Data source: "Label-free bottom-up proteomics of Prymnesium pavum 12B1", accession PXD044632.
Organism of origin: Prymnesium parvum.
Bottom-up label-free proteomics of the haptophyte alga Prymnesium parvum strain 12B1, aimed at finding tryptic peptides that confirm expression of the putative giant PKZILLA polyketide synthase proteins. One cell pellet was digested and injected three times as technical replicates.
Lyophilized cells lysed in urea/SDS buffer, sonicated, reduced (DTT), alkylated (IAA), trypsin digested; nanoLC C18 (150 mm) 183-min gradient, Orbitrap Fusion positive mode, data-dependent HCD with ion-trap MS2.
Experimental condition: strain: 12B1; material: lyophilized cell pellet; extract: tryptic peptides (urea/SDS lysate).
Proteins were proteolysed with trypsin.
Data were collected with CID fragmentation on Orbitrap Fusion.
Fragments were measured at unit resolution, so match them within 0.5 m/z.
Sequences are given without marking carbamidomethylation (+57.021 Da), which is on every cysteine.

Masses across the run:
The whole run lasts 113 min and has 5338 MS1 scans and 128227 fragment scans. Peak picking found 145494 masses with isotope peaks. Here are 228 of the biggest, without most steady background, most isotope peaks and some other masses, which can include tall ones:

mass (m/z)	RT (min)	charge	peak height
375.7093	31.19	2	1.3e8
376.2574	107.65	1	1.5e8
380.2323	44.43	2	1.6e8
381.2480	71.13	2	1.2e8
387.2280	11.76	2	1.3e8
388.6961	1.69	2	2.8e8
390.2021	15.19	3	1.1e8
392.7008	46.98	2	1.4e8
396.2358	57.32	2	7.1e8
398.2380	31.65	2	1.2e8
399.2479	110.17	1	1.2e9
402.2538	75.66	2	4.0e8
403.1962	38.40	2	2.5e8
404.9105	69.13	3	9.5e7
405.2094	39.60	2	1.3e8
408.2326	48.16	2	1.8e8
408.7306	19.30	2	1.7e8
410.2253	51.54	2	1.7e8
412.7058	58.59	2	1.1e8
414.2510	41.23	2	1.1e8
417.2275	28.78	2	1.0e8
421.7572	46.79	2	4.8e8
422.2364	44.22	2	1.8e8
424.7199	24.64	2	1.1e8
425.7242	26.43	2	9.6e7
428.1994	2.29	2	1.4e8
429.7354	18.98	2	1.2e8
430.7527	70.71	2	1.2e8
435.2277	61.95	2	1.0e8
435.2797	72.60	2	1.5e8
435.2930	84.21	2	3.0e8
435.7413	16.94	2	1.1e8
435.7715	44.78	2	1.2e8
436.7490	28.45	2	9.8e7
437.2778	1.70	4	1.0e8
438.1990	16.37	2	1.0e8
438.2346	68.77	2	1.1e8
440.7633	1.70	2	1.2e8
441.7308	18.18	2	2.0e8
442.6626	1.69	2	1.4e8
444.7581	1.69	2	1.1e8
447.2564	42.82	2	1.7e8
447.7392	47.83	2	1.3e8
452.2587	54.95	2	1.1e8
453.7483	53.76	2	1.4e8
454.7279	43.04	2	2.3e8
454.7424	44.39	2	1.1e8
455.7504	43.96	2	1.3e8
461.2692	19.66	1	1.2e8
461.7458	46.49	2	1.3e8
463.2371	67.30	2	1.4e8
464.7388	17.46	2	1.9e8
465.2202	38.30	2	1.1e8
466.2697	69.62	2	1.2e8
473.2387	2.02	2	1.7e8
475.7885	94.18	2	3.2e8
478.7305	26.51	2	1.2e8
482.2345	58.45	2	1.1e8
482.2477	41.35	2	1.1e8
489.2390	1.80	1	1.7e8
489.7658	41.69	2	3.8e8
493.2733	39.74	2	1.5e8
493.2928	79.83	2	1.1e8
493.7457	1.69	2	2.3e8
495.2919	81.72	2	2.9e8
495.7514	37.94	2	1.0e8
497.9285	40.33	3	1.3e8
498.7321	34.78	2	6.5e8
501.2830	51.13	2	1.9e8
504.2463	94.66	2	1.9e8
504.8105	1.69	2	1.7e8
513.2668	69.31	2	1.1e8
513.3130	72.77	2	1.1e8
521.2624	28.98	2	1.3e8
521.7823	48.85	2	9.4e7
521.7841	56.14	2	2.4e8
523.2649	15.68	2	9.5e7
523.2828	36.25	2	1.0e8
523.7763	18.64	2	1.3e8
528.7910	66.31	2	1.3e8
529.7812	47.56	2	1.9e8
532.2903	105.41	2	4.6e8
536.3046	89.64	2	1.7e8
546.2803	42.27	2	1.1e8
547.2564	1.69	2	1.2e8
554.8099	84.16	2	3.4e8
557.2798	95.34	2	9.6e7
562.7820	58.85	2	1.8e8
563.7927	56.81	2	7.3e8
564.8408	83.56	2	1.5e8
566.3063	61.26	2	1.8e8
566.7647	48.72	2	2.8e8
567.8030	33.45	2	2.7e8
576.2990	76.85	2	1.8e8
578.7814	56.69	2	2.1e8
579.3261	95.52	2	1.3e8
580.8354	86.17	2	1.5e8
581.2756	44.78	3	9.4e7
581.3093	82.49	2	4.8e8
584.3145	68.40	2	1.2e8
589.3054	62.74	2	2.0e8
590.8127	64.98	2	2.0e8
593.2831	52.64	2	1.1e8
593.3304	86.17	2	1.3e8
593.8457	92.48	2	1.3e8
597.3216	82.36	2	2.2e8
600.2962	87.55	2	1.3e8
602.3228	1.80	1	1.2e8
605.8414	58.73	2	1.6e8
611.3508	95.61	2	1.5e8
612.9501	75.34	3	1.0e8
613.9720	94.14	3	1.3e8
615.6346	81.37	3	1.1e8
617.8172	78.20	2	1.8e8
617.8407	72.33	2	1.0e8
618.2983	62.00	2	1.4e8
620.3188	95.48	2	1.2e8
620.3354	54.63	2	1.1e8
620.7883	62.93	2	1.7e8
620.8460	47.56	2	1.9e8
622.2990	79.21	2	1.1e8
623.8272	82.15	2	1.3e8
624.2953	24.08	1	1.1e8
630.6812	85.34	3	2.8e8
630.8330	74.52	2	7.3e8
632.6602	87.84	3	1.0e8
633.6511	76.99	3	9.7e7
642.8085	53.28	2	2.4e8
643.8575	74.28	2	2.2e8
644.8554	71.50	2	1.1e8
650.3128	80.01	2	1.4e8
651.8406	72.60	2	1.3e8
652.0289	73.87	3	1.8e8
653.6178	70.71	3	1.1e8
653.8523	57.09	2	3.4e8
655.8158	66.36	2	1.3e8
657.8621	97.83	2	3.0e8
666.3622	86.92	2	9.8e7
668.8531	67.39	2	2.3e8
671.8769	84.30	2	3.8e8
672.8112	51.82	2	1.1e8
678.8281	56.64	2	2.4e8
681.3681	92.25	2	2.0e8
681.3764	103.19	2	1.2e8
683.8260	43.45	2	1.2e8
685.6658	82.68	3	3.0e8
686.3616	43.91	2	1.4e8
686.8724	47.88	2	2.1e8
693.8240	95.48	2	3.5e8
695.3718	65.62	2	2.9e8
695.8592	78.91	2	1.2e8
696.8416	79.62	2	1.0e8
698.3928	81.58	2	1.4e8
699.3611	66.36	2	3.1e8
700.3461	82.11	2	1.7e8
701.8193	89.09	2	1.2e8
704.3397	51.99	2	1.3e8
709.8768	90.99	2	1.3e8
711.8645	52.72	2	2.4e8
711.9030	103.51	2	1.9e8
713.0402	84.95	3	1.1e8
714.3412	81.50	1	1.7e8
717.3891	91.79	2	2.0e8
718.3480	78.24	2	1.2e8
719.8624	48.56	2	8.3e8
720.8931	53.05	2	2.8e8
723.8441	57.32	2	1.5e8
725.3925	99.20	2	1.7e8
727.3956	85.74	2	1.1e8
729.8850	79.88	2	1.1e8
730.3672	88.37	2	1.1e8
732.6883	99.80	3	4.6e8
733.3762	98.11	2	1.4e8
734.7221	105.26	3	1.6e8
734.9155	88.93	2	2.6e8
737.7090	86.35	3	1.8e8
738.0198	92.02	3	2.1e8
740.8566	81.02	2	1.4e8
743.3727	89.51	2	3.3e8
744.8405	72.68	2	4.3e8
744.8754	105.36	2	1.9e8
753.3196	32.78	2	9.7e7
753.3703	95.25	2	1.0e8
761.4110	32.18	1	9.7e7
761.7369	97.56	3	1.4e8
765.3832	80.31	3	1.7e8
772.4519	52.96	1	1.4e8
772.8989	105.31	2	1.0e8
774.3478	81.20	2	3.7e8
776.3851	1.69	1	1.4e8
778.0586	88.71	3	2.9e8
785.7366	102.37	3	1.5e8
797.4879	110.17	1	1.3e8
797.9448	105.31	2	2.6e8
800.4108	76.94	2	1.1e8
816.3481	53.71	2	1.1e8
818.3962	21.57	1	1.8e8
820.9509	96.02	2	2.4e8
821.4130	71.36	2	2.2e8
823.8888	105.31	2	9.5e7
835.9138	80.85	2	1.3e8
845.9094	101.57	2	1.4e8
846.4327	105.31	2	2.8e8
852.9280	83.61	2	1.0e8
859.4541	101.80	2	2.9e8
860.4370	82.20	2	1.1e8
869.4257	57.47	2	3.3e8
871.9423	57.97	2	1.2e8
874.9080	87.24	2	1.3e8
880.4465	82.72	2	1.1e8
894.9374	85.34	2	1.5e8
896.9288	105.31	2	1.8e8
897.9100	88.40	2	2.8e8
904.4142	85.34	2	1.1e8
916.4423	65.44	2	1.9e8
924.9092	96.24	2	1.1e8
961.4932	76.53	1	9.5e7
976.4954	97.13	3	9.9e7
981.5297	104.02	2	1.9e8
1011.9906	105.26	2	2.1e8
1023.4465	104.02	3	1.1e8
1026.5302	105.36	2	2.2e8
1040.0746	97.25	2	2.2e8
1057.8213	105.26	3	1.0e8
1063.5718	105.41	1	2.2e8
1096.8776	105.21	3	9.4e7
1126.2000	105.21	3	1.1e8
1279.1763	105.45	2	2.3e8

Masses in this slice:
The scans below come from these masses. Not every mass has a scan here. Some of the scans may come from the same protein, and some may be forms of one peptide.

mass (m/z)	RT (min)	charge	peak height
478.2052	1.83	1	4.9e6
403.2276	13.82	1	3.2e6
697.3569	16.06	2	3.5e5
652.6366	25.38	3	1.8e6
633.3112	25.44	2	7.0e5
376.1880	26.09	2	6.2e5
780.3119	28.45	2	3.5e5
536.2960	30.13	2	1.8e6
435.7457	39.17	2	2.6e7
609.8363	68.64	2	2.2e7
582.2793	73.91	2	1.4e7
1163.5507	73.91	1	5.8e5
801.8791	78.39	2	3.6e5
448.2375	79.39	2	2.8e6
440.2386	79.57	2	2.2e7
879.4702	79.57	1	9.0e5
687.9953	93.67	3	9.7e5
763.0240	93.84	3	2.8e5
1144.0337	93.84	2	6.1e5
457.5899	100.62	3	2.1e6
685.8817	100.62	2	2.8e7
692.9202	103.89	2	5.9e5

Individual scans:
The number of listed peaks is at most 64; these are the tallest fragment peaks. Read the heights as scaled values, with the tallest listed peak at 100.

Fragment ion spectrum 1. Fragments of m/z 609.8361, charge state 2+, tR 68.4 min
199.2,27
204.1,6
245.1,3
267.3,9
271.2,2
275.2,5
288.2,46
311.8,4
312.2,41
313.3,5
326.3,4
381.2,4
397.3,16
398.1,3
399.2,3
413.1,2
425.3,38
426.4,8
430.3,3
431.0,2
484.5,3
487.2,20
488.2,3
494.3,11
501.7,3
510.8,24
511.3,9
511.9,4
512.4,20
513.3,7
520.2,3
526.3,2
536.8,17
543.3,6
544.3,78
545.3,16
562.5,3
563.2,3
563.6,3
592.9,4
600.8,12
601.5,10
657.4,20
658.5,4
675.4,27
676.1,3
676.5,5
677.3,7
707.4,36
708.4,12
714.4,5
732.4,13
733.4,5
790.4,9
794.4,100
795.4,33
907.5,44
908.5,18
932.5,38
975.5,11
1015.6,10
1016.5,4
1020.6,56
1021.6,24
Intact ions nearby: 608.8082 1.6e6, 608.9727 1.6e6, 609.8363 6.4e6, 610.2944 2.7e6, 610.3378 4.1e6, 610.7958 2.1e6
Peaks accounted for: 199.2: b2 | 204.1: y2 | 275.2: y3 | 312.2: b3 | 397.3: a4 | 425.3: b4 | 426.4: b4 isotope | 484.5: a5 | 487.2: y5 | 488.2: y5 isotope | 494.3: b5-H2O | 510.8: y10++ | 512.4: b5 | 513.3: b5 isotope | 526.3: y6-H2O | 544.3: y6 | 545.3: y6 isotope | 600.8: precursor-H2O++ | 657.4: b6-H2O | 658.5: b6-H2O isotope | 675.4: b6 | 707.4: y7 | 708.4: y7 isotope | 714.4: b7-H2O | 732.4: b7 | 733.4: b7 isotope | 794.4: y8 | 795.4: y8 isotope | 907.5: y9 | 908.5: y9 isotope | 1015.6: b10 | 1016.5: b10 isotope | 1020.6: y10 | 1021.6: y10 isotope
Match: VVLISYGPDAGK, 99%
Source protein: Ribosomal protein L14e domain-containing protein (AB1Y20_003749, A0AB34J7U6)

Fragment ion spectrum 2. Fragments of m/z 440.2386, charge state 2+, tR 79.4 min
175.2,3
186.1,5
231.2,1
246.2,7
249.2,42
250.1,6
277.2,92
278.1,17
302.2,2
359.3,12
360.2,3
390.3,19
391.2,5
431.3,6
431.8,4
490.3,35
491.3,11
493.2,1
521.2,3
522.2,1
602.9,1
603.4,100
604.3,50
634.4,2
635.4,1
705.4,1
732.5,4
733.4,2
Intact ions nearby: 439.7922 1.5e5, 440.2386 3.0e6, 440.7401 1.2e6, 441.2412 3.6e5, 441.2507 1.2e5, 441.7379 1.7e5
Peaks accounted for: 175.2: y1 | 246.2: y2 | 249.2: a2 | 277.2: b2 | 302.2: y5++ | 359.3: y3 | 360.2: y3 isotope | 390.3: b3 | 391.2: b3 isotope | 431.3: precursor-H2O++ | 490.3: y4 | 491.3: y4 isotope | 521.2: b4 | 522.2: b4 isotope | 603.4: y5 | 604.3: y5 isotope | 634.4: b5 | 635.4: b5 isotope | 705.4: b6 | 732.5: y6 | 733.4: y6 isotope
Match: FEIMLAR, 99%
Source protein: Ribosomal protein L14e domain-containing protein (AB1Y20_003749, A0AB34J7U6)

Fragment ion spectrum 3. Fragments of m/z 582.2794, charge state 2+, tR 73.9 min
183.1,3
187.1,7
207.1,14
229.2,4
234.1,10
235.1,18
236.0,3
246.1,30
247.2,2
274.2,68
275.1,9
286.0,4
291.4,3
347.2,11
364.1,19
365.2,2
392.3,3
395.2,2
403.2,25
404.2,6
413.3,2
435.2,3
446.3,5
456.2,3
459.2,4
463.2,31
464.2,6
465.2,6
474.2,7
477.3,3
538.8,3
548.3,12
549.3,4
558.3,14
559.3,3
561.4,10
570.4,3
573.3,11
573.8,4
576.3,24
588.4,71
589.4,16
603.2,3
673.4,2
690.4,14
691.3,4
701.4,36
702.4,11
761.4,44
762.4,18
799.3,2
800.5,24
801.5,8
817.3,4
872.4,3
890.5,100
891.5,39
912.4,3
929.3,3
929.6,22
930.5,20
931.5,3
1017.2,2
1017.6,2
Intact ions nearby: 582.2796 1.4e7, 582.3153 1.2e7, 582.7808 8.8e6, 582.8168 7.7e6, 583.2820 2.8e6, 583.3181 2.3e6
Peaks accounted for: 234.1: y2 | 246.1: a2 | 274.2: b2 | 347.2: y3 | 403.2: b3 | 404.2: b3 isotope | 446.3: y4 | 456.2: b4-H2O | 474.2: b4 | 538.8: y9++ | 561.4: y5 | 573.3: precursor-H2O++ | 603.2: b5 | 673.4: y6-NH3 | 690.4: y6 | 691.3: y6 isotope | 761.4: y7 | 762.4: y7 isotope | 799.3: b7-H2O | 817.3: b7 | 872.4: y8-H2O | 890.5: y8 | 891.5: y8 isotope | 912.4: b8-H2O | 930.5: b8 | 931.5: b8 isotope | 1017.6: b9
Match: SWEAEDVLSK, 99%
Source protein: Ribosomal protein L14e domain-containing protein (AB1Y20_003749, A0AB34J7U6)

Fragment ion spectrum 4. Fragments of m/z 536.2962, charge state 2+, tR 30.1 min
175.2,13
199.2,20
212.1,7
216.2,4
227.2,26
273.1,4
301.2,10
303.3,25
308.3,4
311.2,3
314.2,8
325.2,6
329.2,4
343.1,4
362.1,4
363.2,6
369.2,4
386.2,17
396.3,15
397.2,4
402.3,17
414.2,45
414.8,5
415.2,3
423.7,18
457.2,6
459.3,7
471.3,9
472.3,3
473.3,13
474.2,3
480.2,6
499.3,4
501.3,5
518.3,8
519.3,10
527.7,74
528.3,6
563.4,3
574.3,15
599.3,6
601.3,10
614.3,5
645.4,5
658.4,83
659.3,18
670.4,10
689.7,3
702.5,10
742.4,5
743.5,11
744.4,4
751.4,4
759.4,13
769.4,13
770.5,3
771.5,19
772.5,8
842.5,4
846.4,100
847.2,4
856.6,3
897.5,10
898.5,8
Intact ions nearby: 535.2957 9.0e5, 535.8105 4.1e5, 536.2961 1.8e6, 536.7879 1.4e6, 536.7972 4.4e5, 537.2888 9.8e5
Peaks accounted for: 175.2: y1 | 212.1: b3-H2O | 273.1: a4 | 301.2: b4 | 303.3: y2 | 386.2: y7++ or a5 | 396.3: b5-H2O | 397.2: b5-H2O isotope | 402.3: y3 | 414.2: b5 | 457.2: y9++ | 471.3: b6 | 472.3: b6 isotope | 473.3: y4 | 474.2: y4 isotope | 527.7: precursor-H2O++ | 599.3: b7 | 601.3: y5 | 658.4: y6 | 659.3: y6 isotope | 670.4: b8 | 751.4: b9-H2O | 769.4: b9 | 770.5: b9 isotope | 771.5: y7 | 772.5: y7 isotope | 842.5: y8 | 897.5: b10
Match: ASAALGQAVQR, 99%
Source protein: Uncharacterized protein (AB1Y20_005820, A0AB34J338)

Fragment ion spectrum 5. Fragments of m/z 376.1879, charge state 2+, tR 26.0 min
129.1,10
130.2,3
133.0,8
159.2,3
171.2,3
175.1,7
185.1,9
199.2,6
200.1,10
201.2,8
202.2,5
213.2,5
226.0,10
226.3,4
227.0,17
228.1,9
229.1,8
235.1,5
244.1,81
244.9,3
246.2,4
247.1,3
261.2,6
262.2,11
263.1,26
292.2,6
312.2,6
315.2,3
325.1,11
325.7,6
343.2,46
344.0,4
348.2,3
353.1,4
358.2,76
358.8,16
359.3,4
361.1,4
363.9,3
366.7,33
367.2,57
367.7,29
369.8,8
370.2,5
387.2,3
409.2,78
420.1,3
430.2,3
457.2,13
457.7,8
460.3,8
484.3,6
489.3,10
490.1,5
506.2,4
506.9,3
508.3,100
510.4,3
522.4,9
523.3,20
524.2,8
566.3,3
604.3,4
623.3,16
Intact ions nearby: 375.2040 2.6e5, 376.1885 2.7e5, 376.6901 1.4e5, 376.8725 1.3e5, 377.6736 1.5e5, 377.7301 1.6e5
Peaks accounted for: 175.1: y1 | 262.2: y2 | 325.1: b4-H2O | 343.2: b4 | 367.2: precursor-H2O++ | 409.2: y3 | 506.2: y5-NH3 | 523.3: y5 | 524.2: y5 isotope | 604.3: y6-H2O
Match: (+42.01)-SVGGFSR, 35%; alternatively GGDIFSR, 10%
More than one sequence is compatible with the scan.
Source protein: Intraflagellar transport protein 20 homolog (AB1Y20_021195, A0AB34JLB2), if the peptide is right

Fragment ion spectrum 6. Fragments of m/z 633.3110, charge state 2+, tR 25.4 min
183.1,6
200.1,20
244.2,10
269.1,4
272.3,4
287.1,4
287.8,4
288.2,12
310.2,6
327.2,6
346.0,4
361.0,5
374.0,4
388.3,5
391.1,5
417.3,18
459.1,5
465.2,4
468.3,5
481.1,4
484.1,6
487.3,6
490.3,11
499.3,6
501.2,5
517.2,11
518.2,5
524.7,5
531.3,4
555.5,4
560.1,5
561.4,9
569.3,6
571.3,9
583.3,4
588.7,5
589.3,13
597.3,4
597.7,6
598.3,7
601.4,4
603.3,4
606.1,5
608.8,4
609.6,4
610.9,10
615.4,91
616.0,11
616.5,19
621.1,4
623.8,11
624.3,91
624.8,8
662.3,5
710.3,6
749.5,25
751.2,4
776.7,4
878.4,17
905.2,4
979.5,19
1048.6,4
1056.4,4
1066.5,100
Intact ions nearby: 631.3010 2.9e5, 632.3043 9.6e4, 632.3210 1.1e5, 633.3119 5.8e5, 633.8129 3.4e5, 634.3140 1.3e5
Peaks accounted for: 183.1: b2-NH3 | 200.1: b2 | 269.1: b3-H2O | 287.1: b3 | 490.3: y4 | 499.3: b5-H2O | 517.2: b5 | 518.2: b5 isotope | 561.4: y5 | 624.3: precursor-H2O++ | 662.3: y6 | 749.5: y7 | 878.4: y8 | 979.5: y9 | 1048.6: y10-H2O | 1066.5: y10
Match: AQSTESTAETLK, 99%
Source protein: Uncharacterized protein (AB1Y20_005820, A0AB34J338)

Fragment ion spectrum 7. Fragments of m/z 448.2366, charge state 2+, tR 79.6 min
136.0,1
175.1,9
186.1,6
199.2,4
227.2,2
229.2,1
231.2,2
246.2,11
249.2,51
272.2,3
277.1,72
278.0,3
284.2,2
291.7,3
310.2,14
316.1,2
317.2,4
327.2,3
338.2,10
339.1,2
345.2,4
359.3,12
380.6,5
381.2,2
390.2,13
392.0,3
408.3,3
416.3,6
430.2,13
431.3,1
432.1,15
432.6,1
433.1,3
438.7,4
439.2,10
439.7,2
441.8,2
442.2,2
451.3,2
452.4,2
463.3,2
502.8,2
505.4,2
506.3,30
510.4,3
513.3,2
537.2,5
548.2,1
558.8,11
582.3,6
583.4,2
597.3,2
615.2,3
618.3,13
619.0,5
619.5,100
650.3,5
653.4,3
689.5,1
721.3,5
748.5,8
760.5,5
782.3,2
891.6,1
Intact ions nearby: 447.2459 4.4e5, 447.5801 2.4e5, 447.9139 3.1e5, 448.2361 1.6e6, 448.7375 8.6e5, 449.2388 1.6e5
Against scan 2, this peptide measures about 16.00 Da heavier. The peaks in common include scan 2's b2, b3, y1, y2 and y3. Shifted by that mass: scan 2's b4 to 537.2, b5 to 650.3, b6 to 721.3, y4 to 506.3, y5 to 619.5.
Peaks accounted for: 175.1: y1 | 246.2: y2 | 249.2: a2 | 277.1: b2 | 310.2: y5++ | 359.3: y3 | 390.2: b3 | 439.2: precursor-H2O++ | 506.3: y4 | 537.2: b4 | 619.5: y5 | 650.3: b5 | 721.3: b6 | 748.5: y6
Match: FEIM(+15.99)LAR, 99%
Source protein: Ribosomal protein L14e domain-containing protein (AB1Y20_003749, A0AB34J7U6)

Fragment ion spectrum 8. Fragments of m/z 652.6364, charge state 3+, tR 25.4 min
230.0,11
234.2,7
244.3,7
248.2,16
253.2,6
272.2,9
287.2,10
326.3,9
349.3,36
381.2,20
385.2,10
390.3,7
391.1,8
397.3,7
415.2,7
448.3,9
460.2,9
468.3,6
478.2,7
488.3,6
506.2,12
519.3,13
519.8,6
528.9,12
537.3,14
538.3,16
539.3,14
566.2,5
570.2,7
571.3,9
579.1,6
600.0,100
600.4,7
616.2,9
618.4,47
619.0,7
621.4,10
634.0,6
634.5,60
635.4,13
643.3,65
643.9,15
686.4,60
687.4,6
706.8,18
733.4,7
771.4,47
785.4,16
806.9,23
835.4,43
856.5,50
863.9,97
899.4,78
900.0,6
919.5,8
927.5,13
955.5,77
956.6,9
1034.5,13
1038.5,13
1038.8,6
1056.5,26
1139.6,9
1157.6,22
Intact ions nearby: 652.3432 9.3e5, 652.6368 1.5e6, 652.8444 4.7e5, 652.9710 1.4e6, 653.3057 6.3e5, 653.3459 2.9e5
Peaks accounted for: 230.0: b3 | 244.3: y2 | 287.2: b4 | 326.3: b5-H2O | 381.2: y3 | 397.3: b6-H2O | 415.2: b6 | 538.3: y17+++ | 616.2: b15++ | 634.0: y14-H2O++ | 706.8: y15++ | 771.4: y16++ | 806.9: y17++ | 835.4: y18++ | 863.9: y19++ | 899.4: y20++
Match: SAAGGAEQSTAATGAADSAHPK, 90%
Source protein: Uncharacterized protein (AB1Y20_005820, A0AB34J338)

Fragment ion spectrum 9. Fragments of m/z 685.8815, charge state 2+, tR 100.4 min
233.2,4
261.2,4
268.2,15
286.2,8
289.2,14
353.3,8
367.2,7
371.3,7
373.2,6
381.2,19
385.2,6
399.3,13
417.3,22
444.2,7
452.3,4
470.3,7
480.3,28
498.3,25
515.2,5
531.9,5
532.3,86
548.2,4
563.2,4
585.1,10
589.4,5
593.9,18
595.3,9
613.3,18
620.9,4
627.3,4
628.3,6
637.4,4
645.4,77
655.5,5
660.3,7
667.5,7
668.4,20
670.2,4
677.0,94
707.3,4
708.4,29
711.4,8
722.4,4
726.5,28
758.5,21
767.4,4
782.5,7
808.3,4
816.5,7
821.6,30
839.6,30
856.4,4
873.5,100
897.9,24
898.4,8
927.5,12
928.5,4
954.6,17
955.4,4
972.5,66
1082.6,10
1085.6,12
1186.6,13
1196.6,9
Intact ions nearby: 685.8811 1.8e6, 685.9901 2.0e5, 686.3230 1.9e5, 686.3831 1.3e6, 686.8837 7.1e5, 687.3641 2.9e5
Peaks accounted for: 268.2: b3-H2O | 286.2: b3 | 289.2: y2 | 371.3: a4 | 381.2: b4-H2O | 399.3: b4 | 417.3: y3 | 480.3: b5-H2O | 498.3: b5 | 515.2: y4-NH3 | 532.3: y4 | 585.1: y10-H2O++ | 593.9: y10++ | 595.3: b6-H2O | 613.3: b6 | 627.3: y5-H2O | 628.3: y5-NH3 | 645.4: y5 | 677.0: precursor-H2O++ | 708.4: b7-H2O | 726.5: b7 | 758.5: y6 | 821.6: b8-H2O | 839.6: b8 | 873.5: y7 | 954.6: b9 | 972.5: y8 | 1082.6: b10 | 1085.6: y9 | 1186.6: y10 | 1196.6: b11
Match: LATIVDIIDQNR, 99%
Source protein: Ribosomal protein L14e domain-containing protein (AB1Y20_003749, A0AB34J7U6)

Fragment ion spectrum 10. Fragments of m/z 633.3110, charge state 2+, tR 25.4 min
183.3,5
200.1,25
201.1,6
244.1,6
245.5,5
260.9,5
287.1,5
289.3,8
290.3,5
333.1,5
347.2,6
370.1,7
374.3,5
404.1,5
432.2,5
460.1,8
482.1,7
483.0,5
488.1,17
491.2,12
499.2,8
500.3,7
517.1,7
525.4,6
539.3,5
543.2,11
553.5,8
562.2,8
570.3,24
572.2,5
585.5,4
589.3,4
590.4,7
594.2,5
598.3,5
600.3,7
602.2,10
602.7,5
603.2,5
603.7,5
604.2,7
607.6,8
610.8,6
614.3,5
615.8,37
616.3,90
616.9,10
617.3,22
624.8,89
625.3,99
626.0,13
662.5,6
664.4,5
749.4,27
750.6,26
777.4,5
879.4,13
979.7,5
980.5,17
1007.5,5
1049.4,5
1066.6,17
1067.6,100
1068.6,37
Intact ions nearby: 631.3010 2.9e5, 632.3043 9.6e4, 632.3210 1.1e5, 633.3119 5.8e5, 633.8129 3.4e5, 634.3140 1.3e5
Same precursor as scan 6 and at about the same time. Shared peaks include scan 6's b2, b3, b5, y6, y7 and y10.
Peaks accounted for: 200.1: b2 | 287.1: b3 | 370.1: b4-H2O | 499.2: b5-H2O | 517.1: b5 | 543.2: y5-H2O | 604.2: b6 | 624.8: precursor-H2O++ | 662.5: y6 | 749.4: y7 | 1066.6: y10
Match: AQSTESTAETLK, 90%
Source protein: Uncharacterized protein (AB1Y20_005820, A0AB34J338)

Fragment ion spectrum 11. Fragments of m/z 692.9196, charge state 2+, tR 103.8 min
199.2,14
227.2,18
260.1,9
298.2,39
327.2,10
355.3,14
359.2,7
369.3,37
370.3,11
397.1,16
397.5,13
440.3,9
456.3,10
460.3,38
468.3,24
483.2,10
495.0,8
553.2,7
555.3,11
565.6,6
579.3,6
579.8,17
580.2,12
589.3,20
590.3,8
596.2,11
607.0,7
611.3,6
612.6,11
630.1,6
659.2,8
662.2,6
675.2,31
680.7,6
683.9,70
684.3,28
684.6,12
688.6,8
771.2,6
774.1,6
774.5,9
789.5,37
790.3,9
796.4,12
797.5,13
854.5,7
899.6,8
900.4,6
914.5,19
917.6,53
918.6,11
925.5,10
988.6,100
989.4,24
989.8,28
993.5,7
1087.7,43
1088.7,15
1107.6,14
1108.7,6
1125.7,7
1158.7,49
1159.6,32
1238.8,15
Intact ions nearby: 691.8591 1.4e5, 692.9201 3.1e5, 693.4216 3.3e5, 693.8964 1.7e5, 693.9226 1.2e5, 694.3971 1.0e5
Peaks accounted for: 199.2: a2 | 227.2: b2 | 260.1: y2 | 298.2: b3 | 359.2: y3 | 369.3: a4 | 397.1: b4 | 440.3: a5 | 460.3: y4 | 468.3: b5 | 495.0: y9++ | 579.3: b6-NH3 | 579.8: y11++ | 589.3: y5 | 590.3: y5 isotope | 596.2: b6 | 683.9: precursor-H2O++ | 688.6: y6 | 789.5: y7 | 796.4: b8 | 899.6: y8-H2O | 917.6: y8 | 918.6: y8 isotope | 925.5: b9 | 988.6: y9 | 989.4: y9 isotope | 1087.7: y10 | 1088.7: y10 isotope | 1107.6: b11-H2O | 1125.7: b11 | 1158.7: y11 | 1159.6: y11 isotope | 1238.8: b12
Match: ILAVAQTVETVLK, 99%
Source protein: Amidase domain-containing protein (AB1Y20_001665, A0AB34KBI7)

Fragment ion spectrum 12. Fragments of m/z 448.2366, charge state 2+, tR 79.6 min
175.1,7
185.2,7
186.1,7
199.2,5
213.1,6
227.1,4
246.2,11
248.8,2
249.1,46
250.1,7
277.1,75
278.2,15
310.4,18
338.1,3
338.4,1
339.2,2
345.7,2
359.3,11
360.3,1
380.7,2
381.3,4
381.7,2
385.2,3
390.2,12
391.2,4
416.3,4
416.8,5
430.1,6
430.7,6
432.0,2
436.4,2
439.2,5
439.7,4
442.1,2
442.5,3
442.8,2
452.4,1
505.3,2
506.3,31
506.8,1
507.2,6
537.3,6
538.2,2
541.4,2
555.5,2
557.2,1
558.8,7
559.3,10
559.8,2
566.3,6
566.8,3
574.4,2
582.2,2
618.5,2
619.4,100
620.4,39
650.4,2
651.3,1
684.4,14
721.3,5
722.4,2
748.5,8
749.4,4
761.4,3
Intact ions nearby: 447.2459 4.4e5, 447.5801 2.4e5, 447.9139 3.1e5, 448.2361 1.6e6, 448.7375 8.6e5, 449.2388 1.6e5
The same precursor as scan 7 and at about the same time. Recurring here: that scan's b6, y1, y2, y3, y4, y5, y5++ and y6.
Peaks accounted for: 175.1: y1 | 246.2: y2 | 249.1: a2 | 277.1: b2 | 310.4: y5++ | 359.3: y3 | 360.3: y3 isotope | 390.2: b3 | 391.2: b3 isotope | 506.3: y4 | 537.3: b4 | 538.2: b4 isotope | 619.4: y5 | 620.4: y5 isotope | 721.3: b6 | 722.4: b6 isotope | 748.5: y6 | 749.4: y6 isotope
Match: FEIM(+15.99)LAR, 99%
Source protein: Ribosomal protein L14e domain-containing protein (AB1Y20_003749, A0AB34J7U6)

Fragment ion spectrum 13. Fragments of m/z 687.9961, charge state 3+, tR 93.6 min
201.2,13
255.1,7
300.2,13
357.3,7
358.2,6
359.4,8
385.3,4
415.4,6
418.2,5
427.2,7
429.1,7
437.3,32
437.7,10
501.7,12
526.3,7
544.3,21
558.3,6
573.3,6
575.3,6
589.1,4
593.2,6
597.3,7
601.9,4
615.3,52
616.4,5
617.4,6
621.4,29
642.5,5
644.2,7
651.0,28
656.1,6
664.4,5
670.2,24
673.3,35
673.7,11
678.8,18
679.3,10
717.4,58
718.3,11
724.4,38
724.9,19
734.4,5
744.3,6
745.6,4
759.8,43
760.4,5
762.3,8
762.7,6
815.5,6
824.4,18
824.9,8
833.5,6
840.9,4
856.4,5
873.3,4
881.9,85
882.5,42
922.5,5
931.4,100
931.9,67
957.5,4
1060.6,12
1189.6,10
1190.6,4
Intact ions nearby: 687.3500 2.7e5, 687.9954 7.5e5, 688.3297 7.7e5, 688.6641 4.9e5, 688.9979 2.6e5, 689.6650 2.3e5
Peaks accounted for: 201.2: b2 | 300.2: b3 | 359.4: y7++ | 415.4: b4 | 437.3: y8++ | 501.7: y9++ | 526.3: b5-H2O | 544.3: b5 | 558.3: y10++ | 597.3: b6-H2O | 615.3: b6 or y11++ | 621.4: y17+++ | 651.0: y12++ | 664.4: b12-H2O++ | 673.3: b12++ | 717.4: y7 | 718.3: y7 isotope | 724.4: y13++ | 734.4: a7 | 744.3: b7-H2O | 759.8: y14++ | 762.3: b7 | 824.4: y15++ | 833.5: b8 | 856.4: y8-NH3 | 881.9: y16++ | 922.5: y17-H2O++ | 931.4: y17++ | 1060.6: b10 | 1189.6: b11 | 1190.6: b11 isotope
Match: SLVDEAFANIERPDGEGSR, 99%
Source protein: Amidase domain-containing protein (AB1Y20_001665, A0AB34KBI7)

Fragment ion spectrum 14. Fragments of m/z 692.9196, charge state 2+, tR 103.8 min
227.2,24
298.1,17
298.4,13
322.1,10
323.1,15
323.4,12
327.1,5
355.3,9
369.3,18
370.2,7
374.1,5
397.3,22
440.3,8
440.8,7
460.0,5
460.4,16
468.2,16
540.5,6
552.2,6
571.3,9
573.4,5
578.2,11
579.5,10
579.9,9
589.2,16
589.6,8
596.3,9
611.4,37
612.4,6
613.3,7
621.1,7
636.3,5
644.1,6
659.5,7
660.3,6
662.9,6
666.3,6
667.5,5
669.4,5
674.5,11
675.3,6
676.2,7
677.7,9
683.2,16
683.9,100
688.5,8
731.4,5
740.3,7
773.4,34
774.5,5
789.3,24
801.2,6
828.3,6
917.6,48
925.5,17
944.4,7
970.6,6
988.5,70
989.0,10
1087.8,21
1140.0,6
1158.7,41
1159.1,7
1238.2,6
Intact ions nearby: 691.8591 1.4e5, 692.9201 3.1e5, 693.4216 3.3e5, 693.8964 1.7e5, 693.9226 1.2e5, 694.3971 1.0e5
The same precursor as scan 11 and at about the same time. Shared peaks include that scan's y5, y6, y7, y8, y9, y10, y11 and y11++.
Peaks accounted for: 227.2: b2 | 298.1: b3 | 369.3: a4 | 397.3: b4 | 440.3: a5 | 460.4: y4 | 468.2: b5 | 579.9: y11++ | 589.2: y5 | 596.3: b6 | 636.3: y12++ | 669.4: a7 | 683.9: precursor-H2O++ | 688.5: y6 | 789.3: y7 | 917.6: y8 | 925.5: b9 | 970.6: y9-H2O | 988.5: y9 | 1087.8: y10 | 1158.7: y11
Match: ILAVAQTVETVLK, 99%
Source protein: Amidase domain-containing protein (AB1Y20_001665, A0AB34KBI7)

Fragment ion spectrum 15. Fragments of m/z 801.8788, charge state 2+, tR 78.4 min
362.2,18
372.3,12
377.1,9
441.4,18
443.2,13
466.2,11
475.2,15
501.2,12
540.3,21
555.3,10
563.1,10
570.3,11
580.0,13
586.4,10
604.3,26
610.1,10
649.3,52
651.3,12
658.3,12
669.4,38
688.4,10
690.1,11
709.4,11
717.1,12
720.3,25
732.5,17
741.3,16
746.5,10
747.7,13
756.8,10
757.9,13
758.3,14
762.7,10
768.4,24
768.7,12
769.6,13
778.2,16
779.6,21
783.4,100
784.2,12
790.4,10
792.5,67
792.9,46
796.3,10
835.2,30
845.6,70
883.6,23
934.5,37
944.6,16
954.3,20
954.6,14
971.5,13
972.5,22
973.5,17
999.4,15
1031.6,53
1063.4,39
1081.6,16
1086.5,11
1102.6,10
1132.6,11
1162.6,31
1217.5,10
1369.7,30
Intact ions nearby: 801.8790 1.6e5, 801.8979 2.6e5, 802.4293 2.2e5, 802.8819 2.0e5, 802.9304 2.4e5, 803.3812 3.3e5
Peaks accounted for: 441.4: b6 | 540.3: b7 | 649.3: y5 | 651.3: b8-H2O | 669.4: b8 | 720.3: y6 | 768.4: b9 | 792.5: precursor-H2O++ | 835.2: y7 | 883.6: b10 | 934.5: y8 | 954.6: b11 | 1063.4: y9 | 1162.6: y10
Match: AAGAAVVEVDAPMMDR, 90%
Source protein: Amidase domain-containing protein (AB1Y20_001665, A0AB34KBI7)

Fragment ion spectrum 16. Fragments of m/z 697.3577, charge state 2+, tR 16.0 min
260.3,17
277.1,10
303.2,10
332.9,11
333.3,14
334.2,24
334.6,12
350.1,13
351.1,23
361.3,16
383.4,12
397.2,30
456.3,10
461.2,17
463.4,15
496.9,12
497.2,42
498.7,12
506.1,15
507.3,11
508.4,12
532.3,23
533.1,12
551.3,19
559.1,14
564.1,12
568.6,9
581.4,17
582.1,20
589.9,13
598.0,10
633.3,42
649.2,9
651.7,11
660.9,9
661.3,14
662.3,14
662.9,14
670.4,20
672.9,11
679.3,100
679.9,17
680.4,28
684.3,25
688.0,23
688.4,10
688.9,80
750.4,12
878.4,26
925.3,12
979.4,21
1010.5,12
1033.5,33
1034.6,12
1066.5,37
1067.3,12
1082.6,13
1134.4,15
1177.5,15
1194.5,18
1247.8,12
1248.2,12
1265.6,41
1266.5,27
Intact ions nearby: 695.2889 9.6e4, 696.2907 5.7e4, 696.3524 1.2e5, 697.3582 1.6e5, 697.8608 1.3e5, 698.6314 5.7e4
Relative to scan 6, the neutral mass is about 128.09 Da heavier. Shared peaks include scan 6's y6, y8, y9 and y10.
Peaks accounted for: 361.3: y3 | 397.2: b4-H2O | 598.0: y11++ | 633.3: y12++ | 662.3: y6 | 688.4: precursor-H2O++ | 878.4: y8 | 979.4: y9 | 1033.5: b10 | 1034.6: b10 isotope | 1066.5: y10 | 1067.3: y10 isotope | 1134.4: b11 | 1177.5: y11-NH3 | 1194.5: y11 | 1265.6: y12 | 1266.5: y12 isotope
Match: KAQSTESTAETLK, 99%
Source protein: Uncharacterized protein (AB1Y20_005820, A0AB34J338)

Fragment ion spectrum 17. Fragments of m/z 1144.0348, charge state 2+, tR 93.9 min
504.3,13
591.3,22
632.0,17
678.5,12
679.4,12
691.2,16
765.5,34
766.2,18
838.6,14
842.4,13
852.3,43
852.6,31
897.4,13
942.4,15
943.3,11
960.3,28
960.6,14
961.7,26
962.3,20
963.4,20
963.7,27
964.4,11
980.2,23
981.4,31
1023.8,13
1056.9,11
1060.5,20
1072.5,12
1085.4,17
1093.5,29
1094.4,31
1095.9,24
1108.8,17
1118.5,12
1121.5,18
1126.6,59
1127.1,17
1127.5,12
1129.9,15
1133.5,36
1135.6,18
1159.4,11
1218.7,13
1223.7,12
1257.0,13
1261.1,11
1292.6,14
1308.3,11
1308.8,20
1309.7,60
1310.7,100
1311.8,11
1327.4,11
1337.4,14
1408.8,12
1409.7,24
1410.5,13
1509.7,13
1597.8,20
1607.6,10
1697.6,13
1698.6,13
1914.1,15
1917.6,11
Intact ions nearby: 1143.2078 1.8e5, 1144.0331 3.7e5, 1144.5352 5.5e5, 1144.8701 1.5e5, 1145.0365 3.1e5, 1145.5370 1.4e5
Peaks accounted for: 504.3: y4 | 591.3: y5 | 678.5: y6 | 691.2: b7 | 765.5: y7 | 852.3: y8 | 960.3: b10-H2O | 962.3: y9-H2O | 980.2: y9 | 1056.9: y20++ | 1093.5: y10 | 1292.6: y12-NH3 | 1309.7: y12 | 1408.8: y13 | 1509.7: y14
Match: SSLSGMQSTVSELQSSSSELSR, 99%
Source protein: Uncharacterized protein (AB1Y20_005820, A0AB34J338)

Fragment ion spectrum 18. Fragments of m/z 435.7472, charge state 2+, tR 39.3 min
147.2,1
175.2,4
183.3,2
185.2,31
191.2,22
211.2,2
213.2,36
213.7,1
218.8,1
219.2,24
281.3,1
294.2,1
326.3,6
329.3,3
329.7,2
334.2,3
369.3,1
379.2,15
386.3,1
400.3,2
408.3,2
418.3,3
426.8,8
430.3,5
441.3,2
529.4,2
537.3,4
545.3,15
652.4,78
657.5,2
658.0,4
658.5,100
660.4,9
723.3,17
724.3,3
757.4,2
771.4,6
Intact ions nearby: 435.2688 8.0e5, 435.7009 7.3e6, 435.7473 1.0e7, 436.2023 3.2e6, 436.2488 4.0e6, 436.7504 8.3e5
Peaks accounted for: 147.2: y1 | 185.2: a2 | 213.2: b2 | 326.3: b3 | 426.8: precursor-H2O++ | 430.3: y4 | 441.3: b4 | 545.3: y5 | 658.5: y6 | 771.4: y7
Match: VLLDGPEK, 99%
Source protein: Ribosomal protein L14e domain-containing protein (AB1Y20_003749, A0AB34J7U6)

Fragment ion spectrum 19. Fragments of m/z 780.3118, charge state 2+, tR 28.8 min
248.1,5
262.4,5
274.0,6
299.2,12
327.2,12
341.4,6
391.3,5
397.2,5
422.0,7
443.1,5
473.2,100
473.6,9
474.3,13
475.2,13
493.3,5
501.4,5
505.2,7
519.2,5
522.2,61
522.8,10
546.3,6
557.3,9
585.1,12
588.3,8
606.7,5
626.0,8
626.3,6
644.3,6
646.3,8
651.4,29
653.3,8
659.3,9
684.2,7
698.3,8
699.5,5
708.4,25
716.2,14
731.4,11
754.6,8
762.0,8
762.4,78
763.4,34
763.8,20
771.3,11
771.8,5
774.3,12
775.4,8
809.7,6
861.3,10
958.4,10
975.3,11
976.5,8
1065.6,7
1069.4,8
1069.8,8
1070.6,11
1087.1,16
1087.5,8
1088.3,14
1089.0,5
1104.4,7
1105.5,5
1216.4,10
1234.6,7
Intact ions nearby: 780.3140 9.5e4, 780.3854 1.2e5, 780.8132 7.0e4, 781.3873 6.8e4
Peaks accounted for: 299.2: a2 | 327.2: b2 | 473.2: y4 | 585.1: b4 | 659.3: y6 | 771.3: precursor-H2O++ | 774.3: y7 | 861.3: y8 | 958.4: b8 or y9-NH3 | 975.3: y9 | 976.5: y9 isotope | 1069.4: b9-H2O | 1087.5: b9 or y10-NH3 | 1104.4: y10 | 1105.5: y10 isotope | 1216.4: y11-NH3
Match: YYEENSDGEPSNR, 99%
Source protein: Uncharacterized protein (AB1Y20_004266, A0AB34J9T1)

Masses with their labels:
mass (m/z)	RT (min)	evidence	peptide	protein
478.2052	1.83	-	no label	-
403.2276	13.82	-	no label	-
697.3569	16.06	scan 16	KAQSTESTAETLK	Uncharacterized protein (A0AB34J338)
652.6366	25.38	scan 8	SAAGGAEQSTAATGAADSAHPK	Uncharacterized protein (A0AB34J338)
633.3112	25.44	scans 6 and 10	AQSTESTAETLK	Uncharacterized protein (A0AB34J338)
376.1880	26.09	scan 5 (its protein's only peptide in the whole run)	(+42.01)-SVGGFSR (only a guess)	Intraflagellar transport protein 20 homolog (A0AB34JLB2), if the peptide is right (rests on one peptide)
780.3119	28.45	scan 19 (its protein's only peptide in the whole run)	YYEENSDGEPSNR	Uncharacterized protein (A0AB34J9T1) (rests on one peptide)
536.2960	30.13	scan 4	ASAALGQAVQR	Uncharacterized protein (A0AB34J338)
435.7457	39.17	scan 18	VLLDGPEK	Ribosomal protein L14e domain-containing protein (A0AB34J7U6)
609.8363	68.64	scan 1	VVLISYGPDAGK	Ribosomal protein L14e domain-containing protein (A0AB34J7U6)
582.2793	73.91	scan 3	SWEAEDVLSK	Ribosomal protein L14e domain-containing protein (A0AB34J7U6)
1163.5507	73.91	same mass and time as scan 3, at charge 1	SWEAEDVLSK	Ribosomal protein L14e domain-containing protein (A0AB34J7U6)
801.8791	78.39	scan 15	AAGAAVVEVDAPMMDR	Amidase domain-containing protein (A0AB34KBI7)
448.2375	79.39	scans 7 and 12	FEIM(+15.99)LAR	Ribosomal protein L14e domain-containing protein (A0AB34J7U6)
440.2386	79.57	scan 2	FEIMLAR	Ribosomal protein L14e domain-containing protein (A0AB34J7U6)
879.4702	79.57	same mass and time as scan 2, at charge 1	FEIMLAR	Ribosomal protein L14e domain-containing protein (A0AB34J7U6)
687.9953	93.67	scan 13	SLVDEAFANIERPDGEGSR	Amidase domain-containing protein (A0AB34KBI7)
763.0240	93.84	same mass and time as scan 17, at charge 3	SSLSGMQSTVSELQSSSSELSR	Uncharacterized protein (A0AB34J338)
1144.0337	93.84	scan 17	SSLSGMQSTVSELQSSSSELSR	Uncharacterized protein (A0AB34J338)
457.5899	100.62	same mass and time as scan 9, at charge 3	LATIVDIIDQNR	Ribosomal protein L14e domain-containing protein (A0AB34J7U6)
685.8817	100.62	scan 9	LATIVDIIDQNR	Ribosomal protein L14e domain-containing protein (A0AB34J7U6)
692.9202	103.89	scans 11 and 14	ILAVAQTVETVLK	Amidase domain-containing protein (A0AB34KBI7)

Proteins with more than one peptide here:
- Scans 1, 2, 3, 7, 9, 12 and 18: 5 peptides of Ribosomal protein L14e domain-containing protein (AB1Y20_003749, A0AB34J7U6). These scans cover residues 22-53, 88-97 and 122-128 of its 140 residues.
- Scans 4, 6, 8, 10, 16 and 17: 5 peptides of Uncharacterized protein (AB1Y20_005820, A0AB34J338). These scans cover residues 122-156, 234-244 and 423-444 of its 456 residues.
- Scans 11, 13, 14 and 15: 3 peptides of Amidase domain-containing protein (AB1Y20_001665, A0AB34KBI7). These scans cover residues 46-64, 305-320 and 463-475 of its 479 residues.